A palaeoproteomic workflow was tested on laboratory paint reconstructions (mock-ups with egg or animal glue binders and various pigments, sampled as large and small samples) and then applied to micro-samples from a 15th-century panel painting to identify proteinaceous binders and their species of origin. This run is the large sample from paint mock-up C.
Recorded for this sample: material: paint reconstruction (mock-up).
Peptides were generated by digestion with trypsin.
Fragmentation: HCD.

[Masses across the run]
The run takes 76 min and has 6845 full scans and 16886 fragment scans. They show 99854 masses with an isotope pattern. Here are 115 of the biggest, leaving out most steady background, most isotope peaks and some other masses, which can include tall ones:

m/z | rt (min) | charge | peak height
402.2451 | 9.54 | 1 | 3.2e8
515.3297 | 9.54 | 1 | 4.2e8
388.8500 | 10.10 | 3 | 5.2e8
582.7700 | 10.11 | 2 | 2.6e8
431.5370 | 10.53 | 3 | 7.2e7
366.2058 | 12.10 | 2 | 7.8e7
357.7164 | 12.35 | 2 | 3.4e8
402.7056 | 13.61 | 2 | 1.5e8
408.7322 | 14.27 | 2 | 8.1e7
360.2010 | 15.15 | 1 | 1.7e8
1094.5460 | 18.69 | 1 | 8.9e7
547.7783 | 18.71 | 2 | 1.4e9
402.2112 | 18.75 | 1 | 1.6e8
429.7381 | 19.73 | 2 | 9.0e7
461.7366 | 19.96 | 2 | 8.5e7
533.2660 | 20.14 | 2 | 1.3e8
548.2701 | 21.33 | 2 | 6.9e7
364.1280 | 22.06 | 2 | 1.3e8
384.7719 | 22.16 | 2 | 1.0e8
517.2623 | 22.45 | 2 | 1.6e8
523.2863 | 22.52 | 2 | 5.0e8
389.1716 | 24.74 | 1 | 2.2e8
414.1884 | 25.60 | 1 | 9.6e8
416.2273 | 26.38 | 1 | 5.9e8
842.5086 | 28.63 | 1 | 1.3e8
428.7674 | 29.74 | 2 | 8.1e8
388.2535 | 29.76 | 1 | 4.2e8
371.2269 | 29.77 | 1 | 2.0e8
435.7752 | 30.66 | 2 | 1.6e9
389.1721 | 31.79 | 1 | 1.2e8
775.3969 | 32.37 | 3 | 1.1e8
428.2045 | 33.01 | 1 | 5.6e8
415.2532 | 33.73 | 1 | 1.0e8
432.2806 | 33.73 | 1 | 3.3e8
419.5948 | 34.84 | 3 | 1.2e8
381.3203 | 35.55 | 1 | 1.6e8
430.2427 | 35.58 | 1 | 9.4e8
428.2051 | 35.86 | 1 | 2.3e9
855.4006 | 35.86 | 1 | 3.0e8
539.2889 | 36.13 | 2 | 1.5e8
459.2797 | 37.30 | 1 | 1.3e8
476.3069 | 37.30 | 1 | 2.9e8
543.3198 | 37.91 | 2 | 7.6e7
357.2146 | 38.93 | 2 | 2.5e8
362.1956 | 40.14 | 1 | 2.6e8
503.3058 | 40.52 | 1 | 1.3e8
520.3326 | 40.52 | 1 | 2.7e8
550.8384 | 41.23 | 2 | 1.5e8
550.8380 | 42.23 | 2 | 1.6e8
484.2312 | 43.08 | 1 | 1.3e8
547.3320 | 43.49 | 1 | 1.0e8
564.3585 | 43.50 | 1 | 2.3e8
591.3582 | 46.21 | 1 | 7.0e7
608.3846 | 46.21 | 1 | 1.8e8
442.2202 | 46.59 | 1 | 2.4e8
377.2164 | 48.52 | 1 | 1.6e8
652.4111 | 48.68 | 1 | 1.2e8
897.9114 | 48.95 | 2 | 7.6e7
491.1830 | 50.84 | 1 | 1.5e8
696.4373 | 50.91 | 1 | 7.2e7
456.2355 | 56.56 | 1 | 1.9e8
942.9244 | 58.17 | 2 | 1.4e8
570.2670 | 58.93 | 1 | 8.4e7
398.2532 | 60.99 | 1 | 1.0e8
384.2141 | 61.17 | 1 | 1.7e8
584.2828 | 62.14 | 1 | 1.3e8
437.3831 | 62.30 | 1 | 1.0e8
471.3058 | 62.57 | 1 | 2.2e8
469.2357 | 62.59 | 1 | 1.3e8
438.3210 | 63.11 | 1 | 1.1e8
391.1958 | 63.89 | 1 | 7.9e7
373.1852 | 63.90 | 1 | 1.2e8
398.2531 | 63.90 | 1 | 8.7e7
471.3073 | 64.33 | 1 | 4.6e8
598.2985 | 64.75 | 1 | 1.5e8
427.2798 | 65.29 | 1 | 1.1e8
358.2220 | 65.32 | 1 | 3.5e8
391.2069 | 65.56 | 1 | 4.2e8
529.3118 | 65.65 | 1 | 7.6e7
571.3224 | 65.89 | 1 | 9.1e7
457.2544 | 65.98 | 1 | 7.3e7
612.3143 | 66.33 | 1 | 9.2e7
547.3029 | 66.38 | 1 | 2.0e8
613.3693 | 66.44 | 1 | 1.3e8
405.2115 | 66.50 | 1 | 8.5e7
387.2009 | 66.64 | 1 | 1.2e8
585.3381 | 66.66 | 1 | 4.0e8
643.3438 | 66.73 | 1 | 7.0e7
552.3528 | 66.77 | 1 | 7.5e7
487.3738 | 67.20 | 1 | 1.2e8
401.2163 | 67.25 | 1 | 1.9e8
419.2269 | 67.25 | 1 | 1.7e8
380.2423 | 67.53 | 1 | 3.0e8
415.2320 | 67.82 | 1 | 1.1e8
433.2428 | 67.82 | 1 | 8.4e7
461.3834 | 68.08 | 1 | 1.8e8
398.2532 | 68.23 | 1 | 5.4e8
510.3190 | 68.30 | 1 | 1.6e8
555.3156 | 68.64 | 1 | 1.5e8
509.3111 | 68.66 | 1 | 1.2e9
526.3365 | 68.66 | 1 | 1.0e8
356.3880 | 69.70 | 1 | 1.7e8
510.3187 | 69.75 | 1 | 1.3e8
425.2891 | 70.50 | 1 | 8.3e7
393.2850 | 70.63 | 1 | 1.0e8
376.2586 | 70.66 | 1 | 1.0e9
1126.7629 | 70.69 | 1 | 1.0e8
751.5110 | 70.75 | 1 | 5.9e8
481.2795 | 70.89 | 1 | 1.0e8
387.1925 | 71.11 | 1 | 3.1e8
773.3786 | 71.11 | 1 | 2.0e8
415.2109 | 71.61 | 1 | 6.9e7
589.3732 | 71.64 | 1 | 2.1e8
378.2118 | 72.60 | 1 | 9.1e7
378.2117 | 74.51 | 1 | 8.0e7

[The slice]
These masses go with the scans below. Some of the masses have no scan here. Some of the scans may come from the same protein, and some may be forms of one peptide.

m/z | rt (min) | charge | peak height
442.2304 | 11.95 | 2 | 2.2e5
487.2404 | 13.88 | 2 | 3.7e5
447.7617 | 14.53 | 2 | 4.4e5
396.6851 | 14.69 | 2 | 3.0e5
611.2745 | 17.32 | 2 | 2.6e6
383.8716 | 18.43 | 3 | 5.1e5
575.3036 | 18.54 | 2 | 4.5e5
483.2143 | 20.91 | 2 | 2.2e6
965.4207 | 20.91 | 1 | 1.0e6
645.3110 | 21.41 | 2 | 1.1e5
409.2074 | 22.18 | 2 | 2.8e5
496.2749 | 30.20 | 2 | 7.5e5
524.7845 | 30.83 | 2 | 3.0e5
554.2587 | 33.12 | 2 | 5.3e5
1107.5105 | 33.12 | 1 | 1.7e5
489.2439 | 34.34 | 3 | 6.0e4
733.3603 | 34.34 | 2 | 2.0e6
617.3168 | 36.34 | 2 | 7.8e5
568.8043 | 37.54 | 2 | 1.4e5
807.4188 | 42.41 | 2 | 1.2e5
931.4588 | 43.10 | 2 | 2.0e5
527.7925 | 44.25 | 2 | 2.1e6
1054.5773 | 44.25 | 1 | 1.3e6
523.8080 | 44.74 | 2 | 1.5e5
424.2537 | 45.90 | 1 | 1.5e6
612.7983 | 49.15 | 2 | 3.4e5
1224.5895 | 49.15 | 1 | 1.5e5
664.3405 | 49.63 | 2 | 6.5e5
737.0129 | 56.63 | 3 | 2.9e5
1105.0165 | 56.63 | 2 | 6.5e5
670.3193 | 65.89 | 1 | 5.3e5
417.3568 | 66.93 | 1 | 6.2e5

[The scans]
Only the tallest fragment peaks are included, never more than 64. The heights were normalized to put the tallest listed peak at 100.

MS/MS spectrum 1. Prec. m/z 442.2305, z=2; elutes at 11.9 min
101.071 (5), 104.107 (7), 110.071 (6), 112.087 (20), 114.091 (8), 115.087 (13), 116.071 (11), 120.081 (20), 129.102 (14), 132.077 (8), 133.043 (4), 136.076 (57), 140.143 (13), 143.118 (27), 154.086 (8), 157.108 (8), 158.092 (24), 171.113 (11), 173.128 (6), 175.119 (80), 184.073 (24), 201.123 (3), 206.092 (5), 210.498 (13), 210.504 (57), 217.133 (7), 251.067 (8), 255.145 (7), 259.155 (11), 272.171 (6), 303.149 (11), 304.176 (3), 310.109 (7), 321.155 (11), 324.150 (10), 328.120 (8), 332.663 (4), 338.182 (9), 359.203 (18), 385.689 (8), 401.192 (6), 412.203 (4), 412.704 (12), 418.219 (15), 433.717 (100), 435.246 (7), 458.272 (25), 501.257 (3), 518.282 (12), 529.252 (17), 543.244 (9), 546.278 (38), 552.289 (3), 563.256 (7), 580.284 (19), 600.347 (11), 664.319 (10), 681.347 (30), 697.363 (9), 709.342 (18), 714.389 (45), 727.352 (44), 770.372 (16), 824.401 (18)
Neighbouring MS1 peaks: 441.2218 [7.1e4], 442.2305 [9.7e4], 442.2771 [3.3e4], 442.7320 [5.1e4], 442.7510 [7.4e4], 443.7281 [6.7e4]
Annotation: {"imm. H": 110.07, "imm. R-NH3": 112.09, "imm. C(cam)": 133.04, "a2": 143.12, "y1-H2O": 157.11, "y1-NH3": 158.09, "b2": 171.11, "y1": 175.12, "y7²⁺": 385.69, "p-NH3²⁺": 433.72, "y4": 543.24, "a7": 681.35, "b7": 709.34, "y7": 770.37}
Putative IDs:
#1 IGGIC[Carbamidomethyl]HAR: 95%

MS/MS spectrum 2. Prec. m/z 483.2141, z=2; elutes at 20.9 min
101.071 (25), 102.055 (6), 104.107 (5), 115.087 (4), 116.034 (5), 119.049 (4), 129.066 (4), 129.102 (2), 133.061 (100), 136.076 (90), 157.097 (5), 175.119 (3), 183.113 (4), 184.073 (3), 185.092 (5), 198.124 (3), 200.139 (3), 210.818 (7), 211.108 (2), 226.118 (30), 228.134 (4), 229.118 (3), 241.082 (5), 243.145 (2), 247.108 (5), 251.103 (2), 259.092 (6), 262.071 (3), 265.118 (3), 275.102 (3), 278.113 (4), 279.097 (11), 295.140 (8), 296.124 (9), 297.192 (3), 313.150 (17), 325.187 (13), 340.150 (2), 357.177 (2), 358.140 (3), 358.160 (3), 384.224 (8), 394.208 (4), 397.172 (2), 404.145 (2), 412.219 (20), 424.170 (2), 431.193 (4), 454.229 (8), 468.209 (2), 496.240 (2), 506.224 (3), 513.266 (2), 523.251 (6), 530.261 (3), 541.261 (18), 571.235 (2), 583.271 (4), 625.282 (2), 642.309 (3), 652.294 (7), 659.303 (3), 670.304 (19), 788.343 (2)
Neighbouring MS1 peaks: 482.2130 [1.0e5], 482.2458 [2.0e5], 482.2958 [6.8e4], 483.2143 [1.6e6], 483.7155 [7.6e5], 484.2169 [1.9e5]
Annotation: {"imm. Q": 101.07, "imm. E": 102.06, "y1-NH3": 116.03, "y1": 133.06, "imm. Y": 136.08, "a2": 157.10, "b2": 185.09, "internal PQ-CO": 198.12, "internal QV-CO": 200.14, "internal VE-H2O": 211.11, "internal PQ": 226.12, "internal QV": 228.13, "internal VE": 229.12, "internal EE-H2O": 241.08, "internal EE": 259.09, "y2-H2O": 278.11, "y2-NH3": 279.10, "b3-H2O": 295.14, "y2": 296.12, "b3": 313.15, "internal PQV": 325.19, "internal VEE-H2O": 340.15, "internal QVE": 357.18, "internal VEE": 358.16, "a4": 384.22, "b4-H2O": 394.21, "b4": 412.22, "internal PQVE": 454.23, "a5": 513.27, "b5-H2O": 523.25, "b5": 541.26, "internal PQVEE": 583.27, "a6": 642.31, "b6-H2O": 652.29, "b6": 670.30}
Putative IDs:
#1 SPQVEEYN: 99%

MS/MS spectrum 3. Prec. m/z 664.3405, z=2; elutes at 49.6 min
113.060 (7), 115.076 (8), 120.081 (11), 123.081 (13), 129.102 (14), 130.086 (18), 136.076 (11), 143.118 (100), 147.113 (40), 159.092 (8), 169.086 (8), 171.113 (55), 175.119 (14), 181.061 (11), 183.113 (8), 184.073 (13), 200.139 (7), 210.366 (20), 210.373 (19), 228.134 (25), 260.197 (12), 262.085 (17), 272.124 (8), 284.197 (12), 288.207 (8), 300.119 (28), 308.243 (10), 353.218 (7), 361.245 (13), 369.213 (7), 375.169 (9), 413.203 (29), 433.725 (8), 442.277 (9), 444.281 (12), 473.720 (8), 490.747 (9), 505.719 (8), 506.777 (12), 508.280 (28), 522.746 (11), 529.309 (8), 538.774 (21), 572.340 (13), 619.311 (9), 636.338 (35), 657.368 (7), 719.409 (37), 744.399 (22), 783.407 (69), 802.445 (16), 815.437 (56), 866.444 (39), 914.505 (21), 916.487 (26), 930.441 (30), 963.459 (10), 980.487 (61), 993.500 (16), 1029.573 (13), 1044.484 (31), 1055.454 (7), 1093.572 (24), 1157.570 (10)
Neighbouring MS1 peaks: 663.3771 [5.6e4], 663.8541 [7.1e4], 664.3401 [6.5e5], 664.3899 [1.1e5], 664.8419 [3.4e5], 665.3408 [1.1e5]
Annotation: {"imm. F": 120.08, "y1-H2O": 129.10, "y1-NH3": 130.09, "a2": 143.12, "y1": 147.11, "b2": 171.11, "y2": 260.20, "b3": 284.20, "y3": 361.25, "internal LNM[Oxidation]": 375.17, "y4-CH4SO": 444.28, "y8-CH4SO²⁺": 490.75, "y4": 508.28, "y8²⁺": 522.75, "y5-CH4SO": 572.34, "y5-NH3": 619.31, "y5": 636.34, "y6-CH4SO": 719.41, "y6": 783.41, "y7-CH4SO": 866.44, "y7": 930.44, "y8-CH4SO": 980.49, "y8": 1044.48, "y9-CH4SO": 1093.57, "y9": 1157.57}
Putative IDs:
#1 GILNM[Oxidation]FQM[Oxidation]TIK: 99%

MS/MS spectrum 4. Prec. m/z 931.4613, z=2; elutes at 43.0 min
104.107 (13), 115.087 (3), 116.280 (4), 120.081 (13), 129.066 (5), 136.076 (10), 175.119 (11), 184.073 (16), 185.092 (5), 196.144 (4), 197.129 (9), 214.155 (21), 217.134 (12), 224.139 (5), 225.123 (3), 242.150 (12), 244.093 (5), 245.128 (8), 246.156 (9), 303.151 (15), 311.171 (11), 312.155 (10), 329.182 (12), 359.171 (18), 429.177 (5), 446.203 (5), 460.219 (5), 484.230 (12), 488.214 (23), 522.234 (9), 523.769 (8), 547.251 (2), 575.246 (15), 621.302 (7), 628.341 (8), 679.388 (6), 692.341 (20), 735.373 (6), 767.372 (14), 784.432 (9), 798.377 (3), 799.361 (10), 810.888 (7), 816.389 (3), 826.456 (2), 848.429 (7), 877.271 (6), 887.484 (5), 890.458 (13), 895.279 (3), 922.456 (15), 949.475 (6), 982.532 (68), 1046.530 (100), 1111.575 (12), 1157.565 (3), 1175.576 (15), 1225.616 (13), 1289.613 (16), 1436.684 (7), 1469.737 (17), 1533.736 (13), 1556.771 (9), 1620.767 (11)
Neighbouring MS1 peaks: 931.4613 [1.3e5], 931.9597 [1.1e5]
Annotation: {"imm. F": 120.08, "y1": 175.12, "internal SP": 185.09, "a2": 214.16, "internal PF-CO": 217.13, "b2-H2O": 224.14, "b2-NH3": 225.12, "b2": 242.15, "internal NE": 244.09, "internal PF": 245.13, "y2": 246.16, "b3-H2O": 311.17, "b3-NH3": 312.16, "b3": 329.18, "internal PFN": 359.17, "internal SPFN": 446.20, "internal PFNE": 488.21, "y4": 522.23, "y10²⁺": 523.77, "y5": 621.30, "y6-CH4SO": 628.34, "y6": 692.34, "y14-CH4SO²⁺": 735.37, "y14²⁺": 767.37, "y8-CH4SO": 784.43, "b7-H2O": 798.38, "b7-NH3": 799.36, "y15²⁺": 810.89, "b7": 816.39, "y8": 848.43, "p-H2O²⁺": 922.46, "y9": 949.48, "y10-CH4SO": 982.53, "y10": 1046.53, "y11-CH4SO": 1111.58, "y11-H2O": 1157.57, "y11": 1175.58, "y12-CH4SO": 1225.62, "y12": 1289.61, "y13": 1436.68, "y14-CH4SO": 1469.74, "y14": 1533.74, "y15-CH4SO": 1556.77, "y15": 1620.77}
Putative IDs:
#1 QISPFNEPTGVAVM[Oxidation]EAR: 99%

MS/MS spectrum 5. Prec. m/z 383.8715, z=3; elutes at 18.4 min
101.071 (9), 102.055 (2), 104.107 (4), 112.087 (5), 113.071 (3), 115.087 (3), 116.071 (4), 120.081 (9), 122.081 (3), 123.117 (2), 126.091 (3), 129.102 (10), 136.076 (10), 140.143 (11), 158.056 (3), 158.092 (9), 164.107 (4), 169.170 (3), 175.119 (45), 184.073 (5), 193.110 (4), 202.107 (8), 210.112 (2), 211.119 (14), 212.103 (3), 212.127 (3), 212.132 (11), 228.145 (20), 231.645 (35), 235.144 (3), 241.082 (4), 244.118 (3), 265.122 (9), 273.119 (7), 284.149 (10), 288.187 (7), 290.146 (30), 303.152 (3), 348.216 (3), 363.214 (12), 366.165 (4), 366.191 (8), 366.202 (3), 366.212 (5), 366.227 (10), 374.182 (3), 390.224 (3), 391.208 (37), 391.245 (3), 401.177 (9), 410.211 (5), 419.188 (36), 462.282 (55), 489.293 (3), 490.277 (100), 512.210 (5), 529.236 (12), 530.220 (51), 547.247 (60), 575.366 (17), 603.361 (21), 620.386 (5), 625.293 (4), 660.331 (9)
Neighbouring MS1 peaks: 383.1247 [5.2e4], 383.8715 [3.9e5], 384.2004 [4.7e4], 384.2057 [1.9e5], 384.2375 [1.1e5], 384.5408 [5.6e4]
Annotation: {"imm. Q": 101.07, "imm. E": 102.06, "imm. R-NH3": 112.09, "imm. Y": 136.08, "y1-NH3": 158.09, "y1": 175.12, "b2-NH3": 211.12, "b2": 228.15, "y4-H2O²⁺": 265.12, "y2-NH3": 273.12, "y2": 290.15, "a3": 363.21, "b6²⁺": 366.21, "b3-NH3": 374.18, "b3": 391.21, "y3-H2O": 401.18, "y3": 419.19, "a4": 462.28, "b4": 490.28, "y4-H2O": 529.24, "y4-NH3": 530.22, "y4": 547.25, "a5": 575.37, "b5": 603.36, "y5": 660.33}
Putative IDs:
#1 ARYVIQEDR: 99%

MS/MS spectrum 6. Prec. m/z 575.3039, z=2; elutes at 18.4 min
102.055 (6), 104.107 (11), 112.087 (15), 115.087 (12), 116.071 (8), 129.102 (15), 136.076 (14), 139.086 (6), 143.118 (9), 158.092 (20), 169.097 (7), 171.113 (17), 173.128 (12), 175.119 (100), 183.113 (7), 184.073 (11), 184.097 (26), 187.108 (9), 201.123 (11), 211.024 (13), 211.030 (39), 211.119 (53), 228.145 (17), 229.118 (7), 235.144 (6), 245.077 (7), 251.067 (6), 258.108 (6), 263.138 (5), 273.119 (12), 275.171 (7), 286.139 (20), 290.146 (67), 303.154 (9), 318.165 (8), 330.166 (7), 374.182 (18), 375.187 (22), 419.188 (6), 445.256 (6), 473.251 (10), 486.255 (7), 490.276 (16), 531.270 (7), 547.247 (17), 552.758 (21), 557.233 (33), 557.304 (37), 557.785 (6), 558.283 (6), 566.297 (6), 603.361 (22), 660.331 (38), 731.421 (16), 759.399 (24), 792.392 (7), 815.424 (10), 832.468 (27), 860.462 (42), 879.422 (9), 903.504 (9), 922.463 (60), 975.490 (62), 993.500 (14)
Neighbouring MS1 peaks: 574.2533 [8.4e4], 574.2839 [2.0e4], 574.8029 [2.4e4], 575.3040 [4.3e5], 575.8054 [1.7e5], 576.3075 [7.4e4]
Same neutral mass as scan 5, in a different charge state and at about the same time. The peaks in common include that scan's b2, b4, b5, y1, y2, y3, y4 and y5.
Annotation: {"imm. E": 102.06, "imm. R-NH3": 112.09, "imm. Y": 136.08, "y1-NH3": 158.09, "y1": 175.12, "b2-NH3": 211.12, "b2": 228.15, "internal YV-CO": 235.14, "internal ED": 245.08, "internal QE": 258.11, "internal YV": 263.14, "y2-NH3": 273.12, "y2": 290.15, "b3-NH3": 374.18, "y3": 419.19, "b4-NH3": 473.25, "b4": 490.28, "y8-NH3²⁺": 531.27, "y4": 547.25, "p-H2O²⁺": 566.30, "b5": 603.36, "y5": 660.33, "b6": 731.42, "y6": 759.40, "a7": 832.47, "b7": 860.46, "y7": 922.46, "b8": 975.49}
Putative IDs:
#1 ARYVIQEDR: 99%

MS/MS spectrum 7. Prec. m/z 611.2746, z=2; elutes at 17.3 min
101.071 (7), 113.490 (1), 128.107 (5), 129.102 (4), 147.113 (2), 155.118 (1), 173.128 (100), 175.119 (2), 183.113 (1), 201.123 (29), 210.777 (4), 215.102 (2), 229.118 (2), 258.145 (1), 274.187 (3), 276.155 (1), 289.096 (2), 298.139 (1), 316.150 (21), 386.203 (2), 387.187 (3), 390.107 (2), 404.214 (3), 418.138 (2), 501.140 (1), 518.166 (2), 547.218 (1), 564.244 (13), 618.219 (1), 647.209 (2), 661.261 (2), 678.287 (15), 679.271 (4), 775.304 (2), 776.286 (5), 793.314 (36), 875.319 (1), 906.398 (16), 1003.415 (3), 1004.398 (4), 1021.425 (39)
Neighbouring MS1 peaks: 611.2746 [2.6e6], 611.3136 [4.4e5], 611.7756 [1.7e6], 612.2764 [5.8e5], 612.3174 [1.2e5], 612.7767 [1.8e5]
Annotation: {"imm. Q": 101.07, "y1-H2O": 129.10, "y1": 147.11, "a2": 173.13, "b2-H2O": 183.11, "b2": 201.12, "internal VD": 215.10, "internal DL": 229.12, "y2-H2O": 258.15, "y2": 276.16, "internal C[Carbamidomethyl]Q": 289.10, "b3-H2O": 298.14, "b3": 316.15, "y3-H2O": 386.20, "y3-NH3": 387.19, "internal N[Deamidated]NC[Carbamidomethyl]": 390.11, "y3": 404.21, "internal C[Carbamidomethyl]QE": 418.14, "internal N[Deamidated]NC[Carbamidomethyl]Q": 518.17, "y4-NH3": 547.22, "y4": 564.24, "y5-NH3": 661.26, "y5": 678.29, "y6-H2O": 775.30, "y6-NH3": 776.29, "y6": 793.31, "y7": 906.40, "y8-H2O": 1003.42, "y8-NH3": 1004.40, "y8": 1021.43}
Putative IDs:
#1 TVDLN[Deamidated]NC[Carbamidomethyl]QEK: 75%
#2 TVDLNN[Deamidated]C[Carbamidomethyl]QEK: 20%
The fragments leave the site open.

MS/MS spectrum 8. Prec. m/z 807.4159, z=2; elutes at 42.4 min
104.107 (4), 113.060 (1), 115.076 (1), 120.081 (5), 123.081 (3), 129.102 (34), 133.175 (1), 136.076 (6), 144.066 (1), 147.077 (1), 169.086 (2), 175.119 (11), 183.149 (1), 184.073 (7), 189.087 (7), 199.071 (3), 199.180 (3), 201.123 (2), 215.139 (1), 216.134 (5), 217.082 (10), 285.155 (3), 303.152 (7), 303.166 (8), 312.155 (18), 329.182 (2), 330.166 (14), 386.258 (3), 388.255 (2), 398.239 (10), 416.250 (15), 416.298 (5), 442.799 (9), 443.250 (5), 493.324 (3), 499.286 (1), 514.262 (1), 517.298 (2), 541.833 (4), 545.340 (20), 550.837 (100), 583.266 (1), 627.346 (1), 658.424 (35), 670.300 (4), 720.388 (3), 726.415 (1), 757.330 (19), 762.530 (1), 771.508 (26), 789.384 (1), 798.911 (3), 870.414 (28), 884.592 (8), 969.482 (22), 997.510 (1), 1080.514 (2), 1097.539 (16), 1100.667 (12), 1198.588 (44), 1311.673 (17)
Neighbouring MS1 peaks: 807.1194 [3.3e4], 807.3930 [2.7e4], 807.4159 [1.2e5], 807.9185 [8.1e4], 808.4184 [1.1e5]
Annotation: {"imm. F": 120.08, "a2": 147.08, "y1": 175.12, "b3-H2O": 285.16, "b3": 303.17, "internal TQV": 329.18, "a4": 388.26, "b4-H2O": 398.24, "b4": 416.25, "b5-H2O": 499.29, "b5": 517.30, "y4": 583.27, "b6-H2O": 627.35, "y5": 670.30, "y12²⁺": 720.39, "b7-H2O": 726.42, "y6": 757.33, "p-NH3²⁺": 798.91, "y7": 870.41, "y8": 969.48, "y9-NH3": 1080.51, "y9": 1097.54, "y10": 1198.59, "y11": 1311.67}
Putative IDs:
#1 SSKITQVISSC[Carbamidomethyl]FTR: 99%

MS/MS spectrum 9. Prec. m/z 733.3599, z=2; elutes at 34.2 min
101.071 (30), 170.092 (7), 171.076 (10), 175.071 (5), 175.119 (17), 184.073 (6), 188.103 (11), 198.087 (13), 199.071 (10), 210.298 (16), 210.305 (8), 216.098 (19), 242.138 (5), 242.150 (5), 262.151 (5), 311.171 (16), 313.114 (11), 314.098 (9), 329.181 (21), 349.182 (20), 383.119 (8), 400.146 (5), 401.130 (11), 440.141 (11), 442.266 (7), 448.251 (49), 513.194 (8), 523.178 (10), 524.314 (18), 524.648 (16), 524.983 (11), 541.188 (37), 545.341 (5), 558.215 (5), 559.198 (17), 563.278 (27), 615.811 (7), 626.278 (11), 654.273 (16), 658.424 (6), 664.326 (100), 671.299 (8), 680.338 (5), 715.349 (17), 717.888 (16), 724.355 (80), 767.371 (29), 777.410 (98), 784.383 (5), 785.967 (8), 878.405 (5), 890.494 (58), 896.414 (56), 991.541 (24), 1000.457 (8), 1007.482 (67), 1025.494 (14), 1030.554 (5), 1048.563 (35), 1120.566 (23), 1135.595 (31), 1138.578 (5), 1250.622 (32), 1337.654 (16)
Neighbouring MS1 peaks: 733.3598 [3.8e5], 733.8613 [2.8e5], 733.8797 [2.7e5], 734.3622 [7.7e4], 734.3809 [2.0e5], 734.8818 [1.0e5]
Annotation: {"a1": 101.07, "internal SS": 175.07, "y1": 175.12, "a2": 188.10, "b2-H2O": 198.09, "b2-NH3": 199.07, "b2": 216.10, "y2": 262.15, "b3-H2O": 313.11, "b3-NH3": 314.10, "y3": 349.18, "b4-H2O": 400.15, "b4-NH3": 401.13, "y4": 448.25, "b6-H2O": 558.22, "b6-NH3": 559.20, "y5": 563.28, "y6": 664.33, "b7-H2O": 671.30, "p-H2O²⁺": 724.36, "y7": 777.41, "b8-H2O": 784.38, "y8": 890.49, "y9": 991.54, "b10-H2O": 1000.46, "y10-H2O": 1030.55, "y10": 1048.56, "y11": 1135.60, "y12": 1250.62, "y13": 1337.65}
Putative IDs:
#1 QSDSGTLITDVSSR: 99%

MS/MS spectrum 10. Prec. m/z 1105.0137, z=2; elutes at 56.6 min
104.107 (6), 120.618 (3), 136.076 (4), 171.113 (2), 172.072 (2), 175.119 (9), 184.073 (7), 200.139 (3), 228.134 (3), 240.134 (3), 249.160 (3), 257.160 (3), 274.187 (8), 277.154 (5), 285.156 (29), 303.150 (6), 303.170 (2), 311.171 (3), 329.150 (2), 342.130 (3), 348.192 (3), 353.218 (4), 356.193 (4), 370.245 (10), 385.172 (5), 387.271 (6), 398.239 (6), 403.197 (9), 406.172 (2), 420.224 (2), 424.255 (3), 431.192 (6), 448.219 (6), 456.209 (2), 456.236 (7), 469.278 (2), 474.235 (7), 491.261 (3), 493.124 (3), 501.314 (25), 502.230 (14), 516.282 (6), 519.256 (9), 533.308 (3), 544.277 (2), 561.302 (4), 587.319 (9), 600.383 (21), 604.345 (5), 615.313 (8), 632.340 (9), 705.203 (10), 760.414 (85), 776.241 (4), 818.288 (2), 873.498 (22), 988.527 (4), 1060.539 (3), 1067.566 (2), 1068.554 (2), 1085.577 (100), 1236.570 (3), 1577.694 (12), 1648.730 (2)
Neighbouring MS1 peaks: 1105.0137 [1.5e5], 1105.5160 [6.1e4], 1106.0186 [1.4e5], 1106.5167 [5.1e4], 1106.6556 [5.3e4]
Annotation: {"imm. Y": 136.08, "b2": 171.11, "internal GN": 172.07, "y1": 175.12, "internal NI-CO": 200.14, "internal NI": 228.13, "internal IY-CO": 249.16, "a3": 257.16, "y2": 274.19, "internal IY": 277.15, "b3": 285.16, "internal PED": 342.13, "internal IYA": 348.19, "y3-NH3": 370.25, "y3": 387.27, "b4": 398.24, "internal GNIY": 448.22, "internal PEDC[Trioxidation]": 493.12, "y4": 501.31, "a5": 533.31, "b5-NH3": 544.28, "b5": 561.30, "y5": 600.38, "a6": 604.35, "b6-NH3": 615.31, "b6": 632.34, "internal PEDC[Trioxidation]PD": 705.20, "y6": 760.41, "y7": 873.50, "y8": 988.53, "y9-H2O": 1067.57, "y9-NH3": 1068.55, "y9": 1085.58, "y10": 1236.57, "y13": 1577.69, "y14": 1648.73}
Putative IDs:
#1 IGNIYAPEDC[Trioxidation]PDLC[Carbamidomethyl]VNIVR: 90%

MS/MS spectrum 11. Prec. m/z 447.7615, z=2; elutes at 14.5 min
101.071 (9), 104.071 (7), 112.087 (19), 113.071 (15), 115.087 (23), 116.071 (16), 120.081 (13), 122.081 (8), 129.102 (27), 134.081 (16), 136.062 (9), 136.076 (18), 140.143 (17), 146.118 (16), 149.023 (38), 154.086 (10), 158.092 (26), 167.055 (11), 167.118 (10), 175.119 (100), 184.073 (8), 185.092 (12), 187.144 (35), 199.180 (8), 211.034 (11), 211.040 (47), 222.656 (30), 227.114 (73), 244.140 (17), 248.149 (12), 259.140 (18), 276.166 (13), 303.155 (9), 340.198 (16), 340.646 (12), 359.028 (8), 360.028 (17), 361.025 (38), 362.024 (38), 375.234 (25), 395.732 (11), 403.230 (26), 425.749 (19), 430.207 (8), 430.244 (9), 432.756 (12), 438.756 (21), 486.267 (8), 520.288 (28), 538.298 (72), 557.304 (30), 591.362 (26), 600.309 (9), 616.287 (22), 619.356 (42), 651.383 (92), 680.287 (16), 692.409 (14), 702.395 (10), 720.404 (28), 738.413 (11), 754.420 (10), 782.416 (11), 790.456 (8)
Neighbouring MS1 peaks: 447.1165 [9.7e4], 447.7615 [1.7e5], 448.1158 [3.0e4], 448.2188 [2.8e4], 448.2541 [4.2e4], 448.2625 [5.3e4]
Annotation: {"imm. R-NH3": 112.09, "imm. Y": 136.08, "y1-NH3": 158.09, "y1": 175.12, "b2-NH3": 227.11, "b2": 244.14, "y2-NH3": 259.14, "y2": 276.17, "b3-NH3": 340.20, "y3": 375.23, "y6-NH3²⁺": 395.73, "p-H2O²⁺": 438.76, "b4": 520.29, "y4": 538.30, "a5": 591.36, "b5": 619.36, "y5": 651.38, "a6": 692.41, "b6-H2O": 702.40, "b6": 720.40, "y6-NH3": 790.46}
Putative IDs:
#1 SRIYVTR: 99%

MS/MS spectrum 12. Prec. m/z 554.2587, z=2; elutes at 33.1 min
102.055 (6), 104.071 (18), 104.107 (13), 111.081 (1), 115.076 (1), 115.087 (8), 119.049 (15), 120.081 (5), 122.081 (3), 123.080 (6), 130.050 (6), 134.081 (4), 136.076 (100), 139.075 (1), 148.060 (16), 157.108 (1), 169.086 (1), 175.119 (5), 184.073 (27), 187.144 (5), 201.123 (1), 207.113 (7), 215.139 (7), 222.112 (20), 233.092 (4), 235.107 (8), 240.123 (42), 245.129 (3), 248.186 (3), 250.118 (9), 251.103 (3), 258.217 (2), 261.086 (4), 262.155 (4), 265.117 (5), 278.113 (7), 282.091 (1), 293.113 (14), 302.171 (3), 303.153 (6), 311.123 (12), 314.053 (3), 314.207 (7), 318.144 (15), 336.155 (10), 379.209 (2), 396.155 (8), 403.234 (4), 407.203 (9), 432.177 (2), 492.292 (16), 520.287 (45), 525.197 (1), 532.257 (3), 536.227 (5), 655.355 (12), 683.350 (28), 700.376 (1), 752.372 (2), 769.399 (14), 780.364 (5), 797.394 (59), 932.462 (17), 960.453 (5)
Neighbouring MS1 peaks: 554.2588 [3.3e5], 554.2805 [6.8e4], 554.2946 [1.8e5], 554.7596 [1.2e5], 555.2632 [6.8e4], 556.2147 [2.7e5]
Annotation: {"imm. E": 102.06, "y1-H2O": 130.05, "imm. Y": 136.08, "y1": 148.06, "internal SY-H2O": 233.09, "internal YN-CO": 250.12, "internal SY": 251.10, "internal YN": 278.11, "y2-H2O": 293.11, "y2": 311.12, "a3": 379.21, "b3": 407.20, "a4": 492.29, "b4": 520.29, "a5": 655.36, "b5": 683.35, "a6": 769.40, "b6-NH3": 780.36, "b6": 797.39, "a7": 932.46, "b7": 960.45}
Putative IDs:
#1 RSYLYNYE: 98%

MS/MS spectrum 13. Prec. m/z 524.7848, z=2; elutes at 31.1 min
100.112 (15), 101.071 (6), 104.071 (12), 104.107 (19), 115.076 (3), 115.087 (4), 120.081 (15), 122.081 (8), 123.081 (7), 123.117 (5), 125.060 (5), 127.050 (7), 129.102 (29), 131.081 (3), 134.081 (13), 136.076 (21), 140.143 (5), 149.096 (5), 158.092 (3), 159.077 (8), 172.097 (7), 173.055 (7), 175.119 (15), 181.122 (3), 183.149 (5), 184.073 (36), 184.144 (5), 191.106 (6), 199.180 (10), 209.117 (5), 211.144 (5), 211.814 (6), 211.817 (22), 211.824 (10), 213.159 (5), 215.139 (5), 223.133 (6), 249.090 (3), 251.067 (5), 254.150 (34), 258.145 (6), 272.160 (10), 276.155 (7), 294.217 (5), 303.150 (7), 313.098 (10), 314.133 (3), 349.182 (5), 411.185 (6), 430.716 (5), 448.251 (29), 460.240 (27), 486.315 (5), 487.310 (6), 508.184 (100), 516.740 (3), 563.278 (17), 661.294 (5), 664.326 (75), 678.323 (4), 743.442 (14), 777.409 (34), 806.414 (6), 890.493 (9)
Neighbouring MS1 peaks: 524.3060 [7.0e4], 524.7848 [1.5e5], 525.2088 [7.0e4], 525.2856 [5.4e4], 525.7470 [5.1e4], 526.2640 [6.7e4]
Compared with scan 9, the neutral mass is about 417.15 Da lighter. Recurring here: scan 9's y1, y3, y4, y5, y6, y7 and y8.
Annotation: {"a2": 131.08, "y1-NH3": 158.09, "b2": 159.08, "y1": 175.12, "b3-H2O": 254.15, "b3": 272.16, "y3": 349.18, "y4": 448.25, "y5": 563.28, "y6": 664.33, "y7": 777.41, "y8": 890.49}
Putative IDs:
#1 GTLITDVSSR: 99%

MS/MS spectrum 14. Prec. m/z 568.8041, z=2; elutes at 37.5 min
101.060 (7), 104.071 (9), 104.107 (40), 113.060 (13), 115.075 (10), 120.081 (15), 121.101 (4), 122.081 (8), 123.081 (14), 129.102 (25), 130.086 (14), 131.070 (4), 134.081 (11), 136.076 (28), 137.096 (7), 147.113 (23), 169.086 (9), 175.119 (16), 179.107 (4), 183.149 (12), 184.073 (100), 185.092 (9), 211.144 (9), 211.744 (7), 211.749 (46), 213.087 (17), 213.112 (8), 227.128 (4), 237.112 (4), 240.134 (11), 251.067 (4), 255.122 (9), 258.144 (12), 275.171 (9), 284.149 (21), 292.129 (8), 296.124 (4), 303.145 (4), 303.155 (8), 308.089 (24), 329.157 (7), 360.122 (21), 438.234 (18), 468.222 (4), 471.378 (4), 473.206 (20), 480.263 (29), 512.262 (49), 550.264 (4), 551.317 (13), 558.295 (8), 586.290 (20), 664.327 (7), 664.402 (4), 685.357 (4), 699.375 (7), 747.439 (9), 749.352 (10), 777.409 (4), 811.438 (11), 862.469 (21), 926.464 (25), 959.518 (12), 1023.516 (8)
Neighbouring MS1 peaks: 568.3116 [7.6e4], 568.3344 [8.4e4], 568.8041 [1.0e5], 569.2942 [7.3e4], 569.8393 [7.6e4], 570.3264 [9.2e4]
Annotation: {"y1-H2O": 129.10, "y1-NH3": 130.09, "imm. Y": 136.08, "y1": 147.11, "a2": 183.15, "b2": 211.14, "y2-NH3": 258.14, "y2": 275.17, "internal PDM[Oxidation]": 360.12, "y3": 438.23, "b4": 473.21, "y8-CH4SO²⁺": 480.26, "y8²⁺": 512.26, "y4": 551.32, "a5": 558.30, "b5": 586.29, "y5": 664.40, "b6": 699.38, "y6-CH4SO": 747.44, "internal PDM[Oxidation]ILY": 749.35, "y6": 811.44, "y7-CH4SO": 862.47, "y7": 926.46, "y8-CH4SO": 959.52, "y8": 1023.52}
Putative IDs:
#1 LPDM[Oxidation]ILYQK: 99%

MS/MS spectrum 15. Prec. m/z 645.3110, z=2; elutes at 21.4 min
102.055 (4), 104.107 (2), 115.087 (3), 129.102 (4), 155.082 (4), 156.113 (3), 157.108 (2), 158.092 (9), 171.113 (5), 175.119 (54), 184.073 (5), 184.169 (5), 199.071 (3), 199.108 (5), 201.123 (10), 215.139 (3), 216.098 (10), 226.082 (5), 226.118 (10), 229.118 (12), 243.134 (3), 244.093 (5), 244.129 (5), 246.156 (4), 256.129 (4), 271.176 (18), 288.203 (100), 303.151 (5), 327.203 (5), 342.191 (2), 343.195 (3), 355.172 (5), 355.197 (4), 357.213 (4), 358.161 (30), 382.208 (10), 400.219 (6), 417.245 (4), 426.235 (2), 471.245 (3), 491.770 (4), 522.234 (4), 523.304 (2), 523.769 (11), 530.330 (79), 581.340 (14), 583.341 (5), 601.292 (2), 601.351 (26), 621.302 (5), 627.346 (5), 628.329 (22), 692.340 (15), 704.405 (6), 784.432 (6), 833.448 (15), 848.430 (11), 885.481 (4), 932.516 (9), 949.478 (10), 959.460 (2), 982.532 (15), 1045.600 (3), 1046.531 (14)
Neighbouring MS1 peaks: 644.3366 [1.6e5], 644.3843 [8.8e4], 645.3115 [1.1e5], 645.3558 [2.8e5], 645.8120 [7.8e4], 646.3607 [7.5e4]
Relative to scan 4, this peptide measures about 572.30 Da lighter. Recurring here: scan 4's y2, y4, y5, y6, y8, y9, y10 and y10²⁺. Moved by the same mass: scan 4's b7 to 244.09 (b2 here).
Annotation: {"imm. E": 102.06, "y1-H2O": 157.11, "y1-NH3": 158.09, "y1": 175.12, "a2": 216.10, "b2-H2O": 226.08, "b2": 244.09, "y2": 246.16, "internal PTG": 256.13, "internal GVAV": 327.20, "internal PTGV": 355.20, "internal PTGVA": 426.24, "y10-CH4SO²⁺": 491.77, "y4": 522.23, "y10²⁺": 523.77, "y5": 621.30, "y6": 692.34, "y8-CH4SO": 784.43, "y8": 848.43, "y9-CH4SO": 885.48, "y9": 949.48, "y10-CH4SO": 982.53, "y10": 1046.53}
Putative IDs:
#1 NEPTGVAVM[Oxidation]EAR: 99%

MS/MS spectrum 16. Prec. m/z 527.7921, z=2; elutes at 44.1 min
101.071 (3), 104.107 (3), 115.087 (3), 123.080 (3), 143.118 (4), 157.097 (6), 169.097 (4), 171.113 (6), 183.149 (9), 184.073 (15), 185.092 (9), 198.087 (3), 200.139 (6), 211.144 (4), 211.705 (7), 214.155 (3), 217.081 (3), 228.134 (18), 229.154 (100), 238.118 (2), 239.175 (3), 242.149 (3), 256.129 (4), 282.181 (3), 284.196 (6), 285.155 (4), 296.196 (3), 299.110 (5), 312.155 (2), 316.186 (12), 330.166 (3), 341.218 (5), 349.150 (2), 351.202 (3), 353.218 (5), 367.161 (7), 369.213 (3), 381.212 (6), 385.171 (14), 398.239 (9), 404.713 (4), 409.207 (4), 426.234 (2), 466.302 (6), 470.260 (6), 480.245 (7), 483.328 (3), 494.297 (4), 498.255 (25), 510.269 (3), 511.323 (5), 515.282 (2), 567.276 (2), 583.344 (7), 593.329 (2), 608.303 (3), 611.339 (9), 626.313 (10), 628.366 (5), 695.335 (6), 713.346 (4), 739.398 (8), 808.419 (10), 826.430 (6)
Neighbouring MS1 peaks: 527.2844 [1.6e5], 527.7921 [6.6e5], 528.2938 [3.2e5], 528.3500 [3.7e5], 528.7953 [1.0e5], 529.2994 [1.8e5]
Annotation: {"imm. Q": 101.07, "internal SP-CO": 157.10, "internal PA": 169.10, "a2": 183.15, "internal SP": 185.09, "b2": 211.14, "internal LQ-CO": 214.16, "internal SE": 217.08, "y2": 229.15, "internal PAS-H2O": 238.12, "internal LQ": 242.15, "internal PAS": 256.13, "b3": 282.18, "internal SEL-H2O": 312.16, "y3": 316.19, "internal SEL": 330.17, "a4": 341.22, "b4-H2O": 351.20, "b4": 369.21, "internal PASE": 385.17, "y4-H2O": 426.23, "a5": 470.26, "b5-H2O": 480.25, "b5": 498.26, "a6": 583.34, "b6-H2O": 593.33, "b6": 611.34, "internal PASELQ": 626.31, "b7": 739.40, "b8-H2O": 808.42, "b8": 826.43}
Putative IDs:
#1 IPASELQSPI: 99%

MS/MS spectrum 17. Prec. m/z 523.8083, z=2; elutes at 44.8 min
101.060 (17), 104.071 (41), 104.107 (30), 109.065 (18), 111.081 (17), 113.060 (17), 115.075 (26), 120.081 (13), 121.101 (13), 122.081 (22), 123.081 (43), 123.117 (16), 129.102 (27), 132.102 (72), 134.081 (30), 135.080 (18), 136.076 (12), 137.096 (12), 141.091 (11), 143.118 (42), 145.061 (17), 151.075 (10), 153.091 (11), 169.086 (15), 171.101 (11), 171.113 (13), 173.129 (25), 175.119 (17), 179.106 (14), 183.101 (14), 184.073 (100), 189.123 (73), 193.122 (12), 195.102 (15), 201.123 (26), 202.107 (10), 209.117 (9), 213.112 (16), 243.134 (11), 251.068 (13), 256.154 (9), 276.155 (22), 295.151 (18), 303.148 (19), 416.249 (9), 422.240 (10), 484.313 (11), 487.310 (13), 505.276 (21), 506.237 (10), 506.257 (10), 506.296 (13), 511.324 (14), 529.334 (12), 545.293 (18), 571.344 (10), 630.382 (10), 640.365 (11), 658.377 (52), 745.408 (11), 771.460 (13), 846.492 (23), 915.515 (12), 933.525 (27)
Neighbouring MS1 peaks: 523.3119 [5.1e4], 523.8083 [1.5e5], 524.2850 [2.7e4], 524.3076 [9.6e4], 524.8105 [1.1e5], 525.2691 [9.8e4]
Annotation: {"y1": 132.10, "y2-H2O": 171.11, "a2": 173.13, "y2": 189.12, "b2": 201.12, "y3": 276.16, "b4": 416.25, "internal KLEI": 484.31, "b5-H2O": 511.32, "b5": 529.33, "a6": 630.38, "b6-H2O": 640.37, "b6": 658.38, "b7": 771.46, "y8": 846.49, "b9": 915.52, "y9": 933.53}
Putative IDs:
#1 LSSKLEISGL: 99%

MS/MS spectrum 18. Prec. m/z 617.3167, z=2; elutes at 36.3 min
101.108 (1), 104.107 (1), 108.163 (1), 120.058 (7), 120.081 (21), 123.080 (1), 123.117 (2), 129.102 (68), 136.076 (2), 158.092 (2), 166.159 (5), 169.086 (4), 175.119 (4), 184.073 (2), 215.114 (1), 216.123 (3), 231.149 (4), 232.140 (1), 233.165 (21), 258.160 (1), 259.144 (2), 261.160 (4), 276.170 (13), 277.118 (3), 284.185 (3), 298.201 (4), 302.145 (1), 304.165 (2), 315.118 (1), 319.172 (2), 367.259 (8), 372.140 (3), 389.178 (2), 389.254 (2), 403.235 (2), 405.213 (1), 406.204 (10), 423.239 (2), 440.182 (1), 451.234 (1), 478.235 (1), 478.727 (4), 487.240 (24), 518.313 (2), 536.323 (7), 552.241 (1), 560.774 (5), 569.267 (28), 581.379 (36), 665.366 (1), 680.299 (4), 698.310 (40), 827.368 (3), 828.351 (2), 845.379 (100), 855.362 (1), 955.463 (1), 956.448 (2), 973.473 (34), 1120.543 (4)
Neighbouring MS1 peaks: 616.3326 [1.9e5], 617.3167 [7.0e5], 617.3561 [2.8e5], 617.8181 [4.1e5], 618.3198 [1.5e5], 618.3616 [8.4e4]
Annotation: {"imm. K": 101.11, "imm. F": 120.08, "imm. Y": 136.08, "y1-NH3": 158.09, "y1": 175.12, "y2-NH3": 215.11, "y2": 232.14, "a2": 233.17, "b2": 261.16, "internal FK": 276.17, "internal FE": 277.12, "y3-NH3": 302.15, "y3": 319.17, "y4-NH3": 389.18, "b3": 389.25, "internal KFE": 405.21, "y4": 406.20, "internal FKF": 423.24, "internal FEY": 440.18, "y8-H2O²⁺": 478.24, "y8-NH3²⁺": 478.73, "y8²⁺": 487.24, "b4-H2O": 518.31, "b4": 536.32, "y5-NH3": 552.24, "y9²⁺": 560.77, "y5": 569.27, "b5": 665.37, "y6-H2O": 680.30, "y6": 698.31, "y7-H2O": 827.37, "y7-NH3": 828.35, "y7": 845.38, "y8-H2O": 955.46, "y8-NH3": 956.45, "y8": 973.47, "y9": 1120.54}
Putative IDs:
#1 LFKFEYSSGR: 99%

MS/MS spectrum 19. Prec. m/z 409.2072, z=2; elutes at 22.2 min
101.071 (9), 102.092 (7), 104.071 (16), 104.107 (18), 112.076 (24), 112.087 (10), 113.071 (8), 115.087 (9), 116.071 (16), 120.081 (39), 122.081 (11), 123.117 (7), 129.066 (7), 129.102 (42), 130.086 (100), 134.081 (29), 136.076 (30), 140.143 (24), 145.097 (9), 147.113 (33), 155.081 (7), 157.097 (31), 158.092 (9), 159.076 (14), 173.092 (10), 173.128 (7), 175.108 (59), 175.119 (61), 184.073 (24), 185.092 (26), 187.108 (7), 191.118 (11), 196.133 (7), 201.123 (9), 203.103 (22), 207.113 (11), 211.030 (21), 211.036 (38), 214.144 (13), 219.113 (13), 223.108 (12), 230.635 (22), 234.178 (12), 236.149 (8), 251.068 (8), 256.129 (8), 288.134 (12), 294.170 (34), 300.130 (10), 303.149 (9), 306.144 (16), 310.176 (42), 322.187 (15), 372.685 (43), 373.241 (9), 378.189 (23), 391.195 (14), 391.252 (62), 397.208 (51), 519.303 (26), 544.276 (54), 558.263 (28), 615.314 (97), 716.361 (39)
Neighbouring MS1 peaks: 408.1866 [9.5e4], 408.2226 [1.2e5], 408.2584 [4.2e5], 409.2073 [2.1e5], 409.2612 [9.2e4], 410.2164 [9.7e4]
Annotation: {"imm. F": 120.08, "y1-H2O": 129.10, "y1-NH3": 130.09, "imm. Y": 136.08, "y1": 147.11, "a2": 175.11, "b2-H2O": 185.09, "b2": 203.10, "b3-H2O": 256.13, "internal AFS-H2O": 288.13, "internal AFS": 306.14, "y2": 310.18, "y3": 397.21, "y4": 544.28, "y5": 615.31, "y6": 716.36}
Putative IDs:
#1 TTAFSYK: 99%

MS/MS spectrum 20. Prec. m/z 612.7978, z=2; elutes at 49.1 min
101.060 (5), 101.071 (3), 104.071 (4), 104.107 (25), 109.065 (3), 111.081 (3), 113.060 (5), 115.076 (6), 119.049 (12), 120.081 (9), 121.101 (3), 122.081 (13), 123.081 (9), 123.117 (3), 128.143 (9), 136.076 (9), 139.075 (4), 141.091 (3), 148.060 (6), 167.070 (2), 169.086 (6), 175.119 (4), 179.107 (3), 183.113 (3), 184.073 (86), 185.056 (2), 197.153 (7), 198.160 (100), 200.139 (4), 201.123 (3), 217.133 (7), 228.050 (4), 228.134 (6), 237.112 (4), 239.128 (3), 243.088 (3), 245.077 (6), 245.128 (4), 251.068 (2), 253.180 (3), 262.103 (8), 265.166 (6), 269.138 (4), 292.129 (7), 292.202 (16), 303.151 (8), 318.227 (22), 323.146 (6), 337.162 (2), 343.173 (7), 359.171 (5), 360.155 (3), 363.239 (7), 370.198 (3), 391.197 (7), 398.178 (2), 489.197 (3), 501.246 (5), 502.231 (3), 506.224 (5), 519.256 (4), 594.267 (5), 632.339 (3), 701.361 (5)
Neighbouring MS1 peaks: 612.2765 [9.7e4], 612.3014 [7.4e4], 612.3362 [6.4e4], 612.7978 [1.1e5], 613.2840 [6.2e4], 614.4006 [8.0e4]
Annotation: {"a1": 101.07, "imm. F": 120.08, "imm. Y": 136.08, "y1": 148.06, "a2": 200.14, "b2": 228.13, "y2-NH3": 245.08, "y2": 262.10, "b3": 391.20, "y4-NH3": 489.20, "b4-H2O": 501.25, "b4-NH3": 502.23, "y4": 506.22, "b4": 519.26, "b5": 632.34, "b6-H2O": 701.36}
Putative IDs:
#1 QVYQISPFNE: 95%

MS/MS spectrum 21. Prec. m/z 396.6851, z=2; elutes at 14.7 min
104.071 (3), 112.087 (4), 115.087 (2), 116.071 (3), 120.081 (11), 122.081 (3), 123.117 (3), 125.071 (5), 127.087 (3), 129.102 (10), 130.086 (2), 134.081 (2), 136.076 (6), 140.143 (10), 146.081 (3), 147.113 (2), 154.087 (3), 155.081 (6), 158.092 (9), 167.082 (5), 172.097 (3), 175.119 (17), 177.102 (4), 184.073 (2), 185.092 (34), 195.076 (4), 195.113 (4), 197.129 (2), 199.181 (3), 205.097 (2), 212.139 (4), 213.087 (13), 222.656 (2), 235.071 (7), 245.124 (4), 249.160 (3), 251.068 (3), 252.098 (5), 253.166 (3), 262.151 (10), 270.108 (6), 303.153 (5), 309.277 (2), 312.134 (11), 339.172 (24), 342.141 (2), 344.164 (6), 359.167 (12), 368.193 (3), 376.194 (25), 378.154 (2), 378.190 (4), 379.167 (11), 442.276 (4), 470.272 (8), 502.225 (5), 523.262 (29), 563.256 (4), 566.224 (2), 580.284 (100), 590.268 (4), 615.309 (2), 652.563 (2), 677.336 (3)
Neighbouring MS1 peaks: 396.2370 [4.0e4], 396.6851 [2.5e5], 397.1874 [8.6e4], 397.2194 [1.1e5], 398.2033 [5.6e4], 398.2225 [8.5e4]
Annotation: {"imm. R-NH3": 112.09, "imm. F": 120.08, "internal PG-CO": 127.09, "internal PG": 155.08, "y1-NH3": 158.09, "y1": 175.12, "internal GF-CO": 177.10, "a2": 185.09, "b2-H2O": 195.08, "internal GF": 205.10, "b2": 213.09, "y2-NH3": 245.12, "b3-H2O": 252.10, "y2": 262.15, "b3": 270.11, "y6²⁺": 339.17, "y3-NH3": 359.17, "y3": 376.19, "y4": 523.26, "y5-NH3": 563.26, "y5": 580.28, "y6": 677.34}
Putative IDs:
#1 DPGFNSR: 99%

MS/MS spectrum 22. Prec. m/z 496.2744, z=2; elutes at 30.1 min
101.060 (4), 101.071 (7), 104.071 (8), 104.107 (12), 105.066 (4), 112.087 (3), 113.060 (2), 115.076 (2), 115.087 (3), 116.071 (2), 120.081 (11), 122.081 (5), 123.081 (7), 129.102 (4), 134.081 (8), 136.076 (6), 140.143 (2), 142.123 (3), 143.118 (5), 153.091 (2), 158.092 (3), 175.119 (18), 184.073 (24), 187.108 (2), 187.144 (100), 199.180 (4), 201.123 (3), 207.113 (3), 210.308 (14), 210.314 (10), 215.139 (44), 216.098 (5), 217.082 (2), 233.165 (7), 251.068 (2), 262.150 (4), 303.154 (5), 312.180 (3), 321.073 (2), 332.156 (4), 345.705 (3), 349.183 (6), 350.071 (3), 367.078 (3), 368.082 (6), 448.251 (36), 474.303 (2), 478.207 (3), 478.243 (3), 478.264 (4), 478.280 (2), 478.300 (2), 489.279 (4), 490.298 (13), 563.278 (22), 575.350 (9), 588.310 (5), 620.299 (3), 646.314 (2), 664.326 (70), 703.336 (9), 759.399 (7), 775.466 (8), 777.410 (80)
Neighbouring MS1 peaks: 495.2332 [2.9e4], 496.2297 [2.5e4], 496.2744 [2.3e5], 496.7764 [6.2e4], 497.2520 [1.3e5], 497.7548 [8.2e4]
Compared with scan 13, this peptide measures about 57.02 Da lighter. The peaks in common include that scan's y1, y3, y4, y5, y6 and y7. Shifted by that mass: scan 13's b3 to 215.14 (b2 here).
Annotation: {"imm. R-NH3": 112.09, "y1-NH3": 158.09, "y1": 175.12, "internal VS": 187.11, "a2": 187.14, "b2": 215.14, "internal TD": 217.08, "y2": 262.15, "y3-NH3": 332.16, "y3": 349.18, "y4": 448.25, "y5": 563.28, "y6-H2O": 646.31, "y6": 664.33, "y7-H2O": 759.40, "y7": 777.41}
Putative IDs:
#1 TLITDVSSR: 99%

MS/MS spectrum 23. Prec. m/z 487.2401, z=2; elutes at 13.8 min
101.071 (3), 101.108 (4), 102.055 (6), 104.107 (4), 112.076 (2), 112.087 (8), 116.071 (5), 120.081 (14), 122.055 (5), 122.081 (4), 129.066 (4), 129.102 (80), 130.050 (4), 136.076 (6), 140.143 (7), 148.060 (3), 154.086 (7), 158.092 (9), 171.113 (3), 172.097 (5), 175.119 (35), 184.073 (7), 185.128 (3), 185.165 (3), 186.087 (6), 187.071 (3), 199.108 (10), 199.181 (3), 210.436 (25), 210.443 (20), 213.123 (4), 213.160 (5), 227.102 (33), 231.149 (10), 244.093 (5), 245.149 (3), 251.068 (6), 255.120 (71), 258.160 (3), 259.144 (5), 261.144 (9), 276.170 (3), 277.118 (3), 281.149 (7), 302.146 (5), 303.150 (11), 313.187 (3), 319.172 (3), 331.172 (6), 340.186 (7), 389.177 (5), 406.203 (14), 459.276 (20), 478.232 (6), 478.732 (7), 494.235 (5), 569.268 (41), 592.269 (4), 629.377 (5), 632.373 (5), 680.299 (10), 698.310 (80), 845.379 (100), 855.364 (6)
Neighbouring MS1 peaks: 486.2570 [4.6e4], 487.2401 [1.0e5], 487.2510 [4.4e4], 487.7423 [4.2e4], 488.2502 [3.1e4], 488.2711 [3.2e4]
Compared with scan 18, this peptide measures about 260.15 Da lighter. Shared peaks include scan 18's y1, y3, y4, y5, y6 and y7. Shifted by that mass: scan 18's b4 to 276.17 (b2 here).
Annotation: {"a1": 101.11, "imm. E": 102.06, "imm. R-NH3": 112.09, "imm. F": 120.08, "imm. Y": 136.08, "y1-NH3": 158.09, "y1": 175.12, "b2-H2O": 258.16, "b2-NH3": 259.14, "b2": 276.17, "internal FE": 277.12, "y3-NH3": 302.15, "y3": 319.17, "y4-NH3": 389.18, "y4": 406.20, "p-H2O²⁺": 478.23, "p-NH3²⁺": 478.73, "y5": 569.27, "y6-H2O": 680.30, "y6": 698.31, "y7": 845.38}
Putative IDs:
#1 KFEYSSGR: 99%

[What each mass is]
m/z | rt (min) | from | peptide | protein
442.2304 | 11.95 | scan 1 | IGGIC[Carbamidomethyl]HAR | VTG2
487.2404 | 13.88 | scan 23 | KFEYSSGR | VTG2
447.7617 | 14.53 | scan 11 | SRIYVTR | VTG2
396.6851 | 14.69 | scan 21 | DPGFNSR | VTG2
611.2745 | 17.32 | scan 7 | TVDLN[Deamidated]NC[Carbamidomethyl]QEK (site uncertain) | VTG2
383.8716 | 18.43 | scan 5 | ARYVIQEDR | VTG2
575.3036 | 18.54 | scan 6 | ARYVIQEDR | VTG2
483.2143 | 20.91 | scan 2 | SPQVEEYN | VTG2
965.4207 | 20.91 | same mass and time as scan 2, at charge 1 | SPQVEEYN | VTG2
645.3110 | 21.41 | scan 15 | NEPTGVAVM[Oxidation]EAR | VTG2
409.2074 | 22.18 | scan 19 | TTAFSYK | VTG2
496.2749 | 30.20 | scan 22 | TLITDVSSR | VTG2
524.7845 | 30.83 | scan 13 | GTLITDVSSR | VTG2
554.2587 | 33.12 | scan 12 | RSYLYNYE | VTG2
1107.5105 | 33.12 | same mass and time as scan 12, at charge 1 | RSYLYNYE | VTG2
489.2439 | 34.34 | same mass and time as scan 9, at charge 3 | QSDSGTLITDVSSR | VTG2
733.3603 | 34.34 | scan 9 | QSDSGTLITDVSSR | VTG2
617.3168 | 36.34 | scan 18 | LFKFEYSSGR | VTG2
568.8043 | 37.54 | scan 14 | LPDM[Oxidation]ILYQK | a variant or close relative of VTG2
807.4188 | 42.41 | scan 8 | SSKITQVISSC[Carbamidomethyl]FTR | VTG2
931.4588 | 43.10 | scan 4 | QISPFNEPTGVAVM[Oxidation]EAR | VTG2
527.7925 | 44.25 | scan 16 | IPASELQSPI | a variant or close relative of VTG2
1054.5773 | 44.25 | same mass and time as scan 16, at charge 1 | IPASELQSPI | a variant or close relative of VTG2
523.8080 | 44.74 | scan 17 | LSSKLEISGL | VTG2
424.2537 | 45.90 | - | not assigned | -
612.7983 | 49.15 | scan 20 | QVYQISPFNE | VTG2
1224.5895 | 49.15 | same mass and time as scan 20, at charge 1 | QVYQISPFNE | VTG2
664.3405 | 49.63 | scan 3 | GILNM[Oxidation]FQM[Oxidation]TIK | VTG2
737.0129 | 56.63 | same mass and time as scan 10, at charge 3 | IGNIYAPEDC[Trioxidation]PDLC[Carbamidomethyl]VNIVR | VTG2
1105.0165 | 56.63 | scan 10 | IGNIYAPEDC[Trioxidation]PDLC[Carbamidomethyl]VNIVR | VTG2
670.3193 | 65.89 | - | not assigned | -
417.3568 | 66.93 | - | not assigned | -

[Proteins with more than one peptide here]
- Scans 1, 2, 3, 4, 5, 6, 7, 8, 9, 10, 11, 12, 13, 14, 15, 16, 17, 18, 19, 20, 21, 22 and 23: 22 peptides of Vitellogenin-2 (VTG2, P02845, Gallus gallus) or of its close relatives.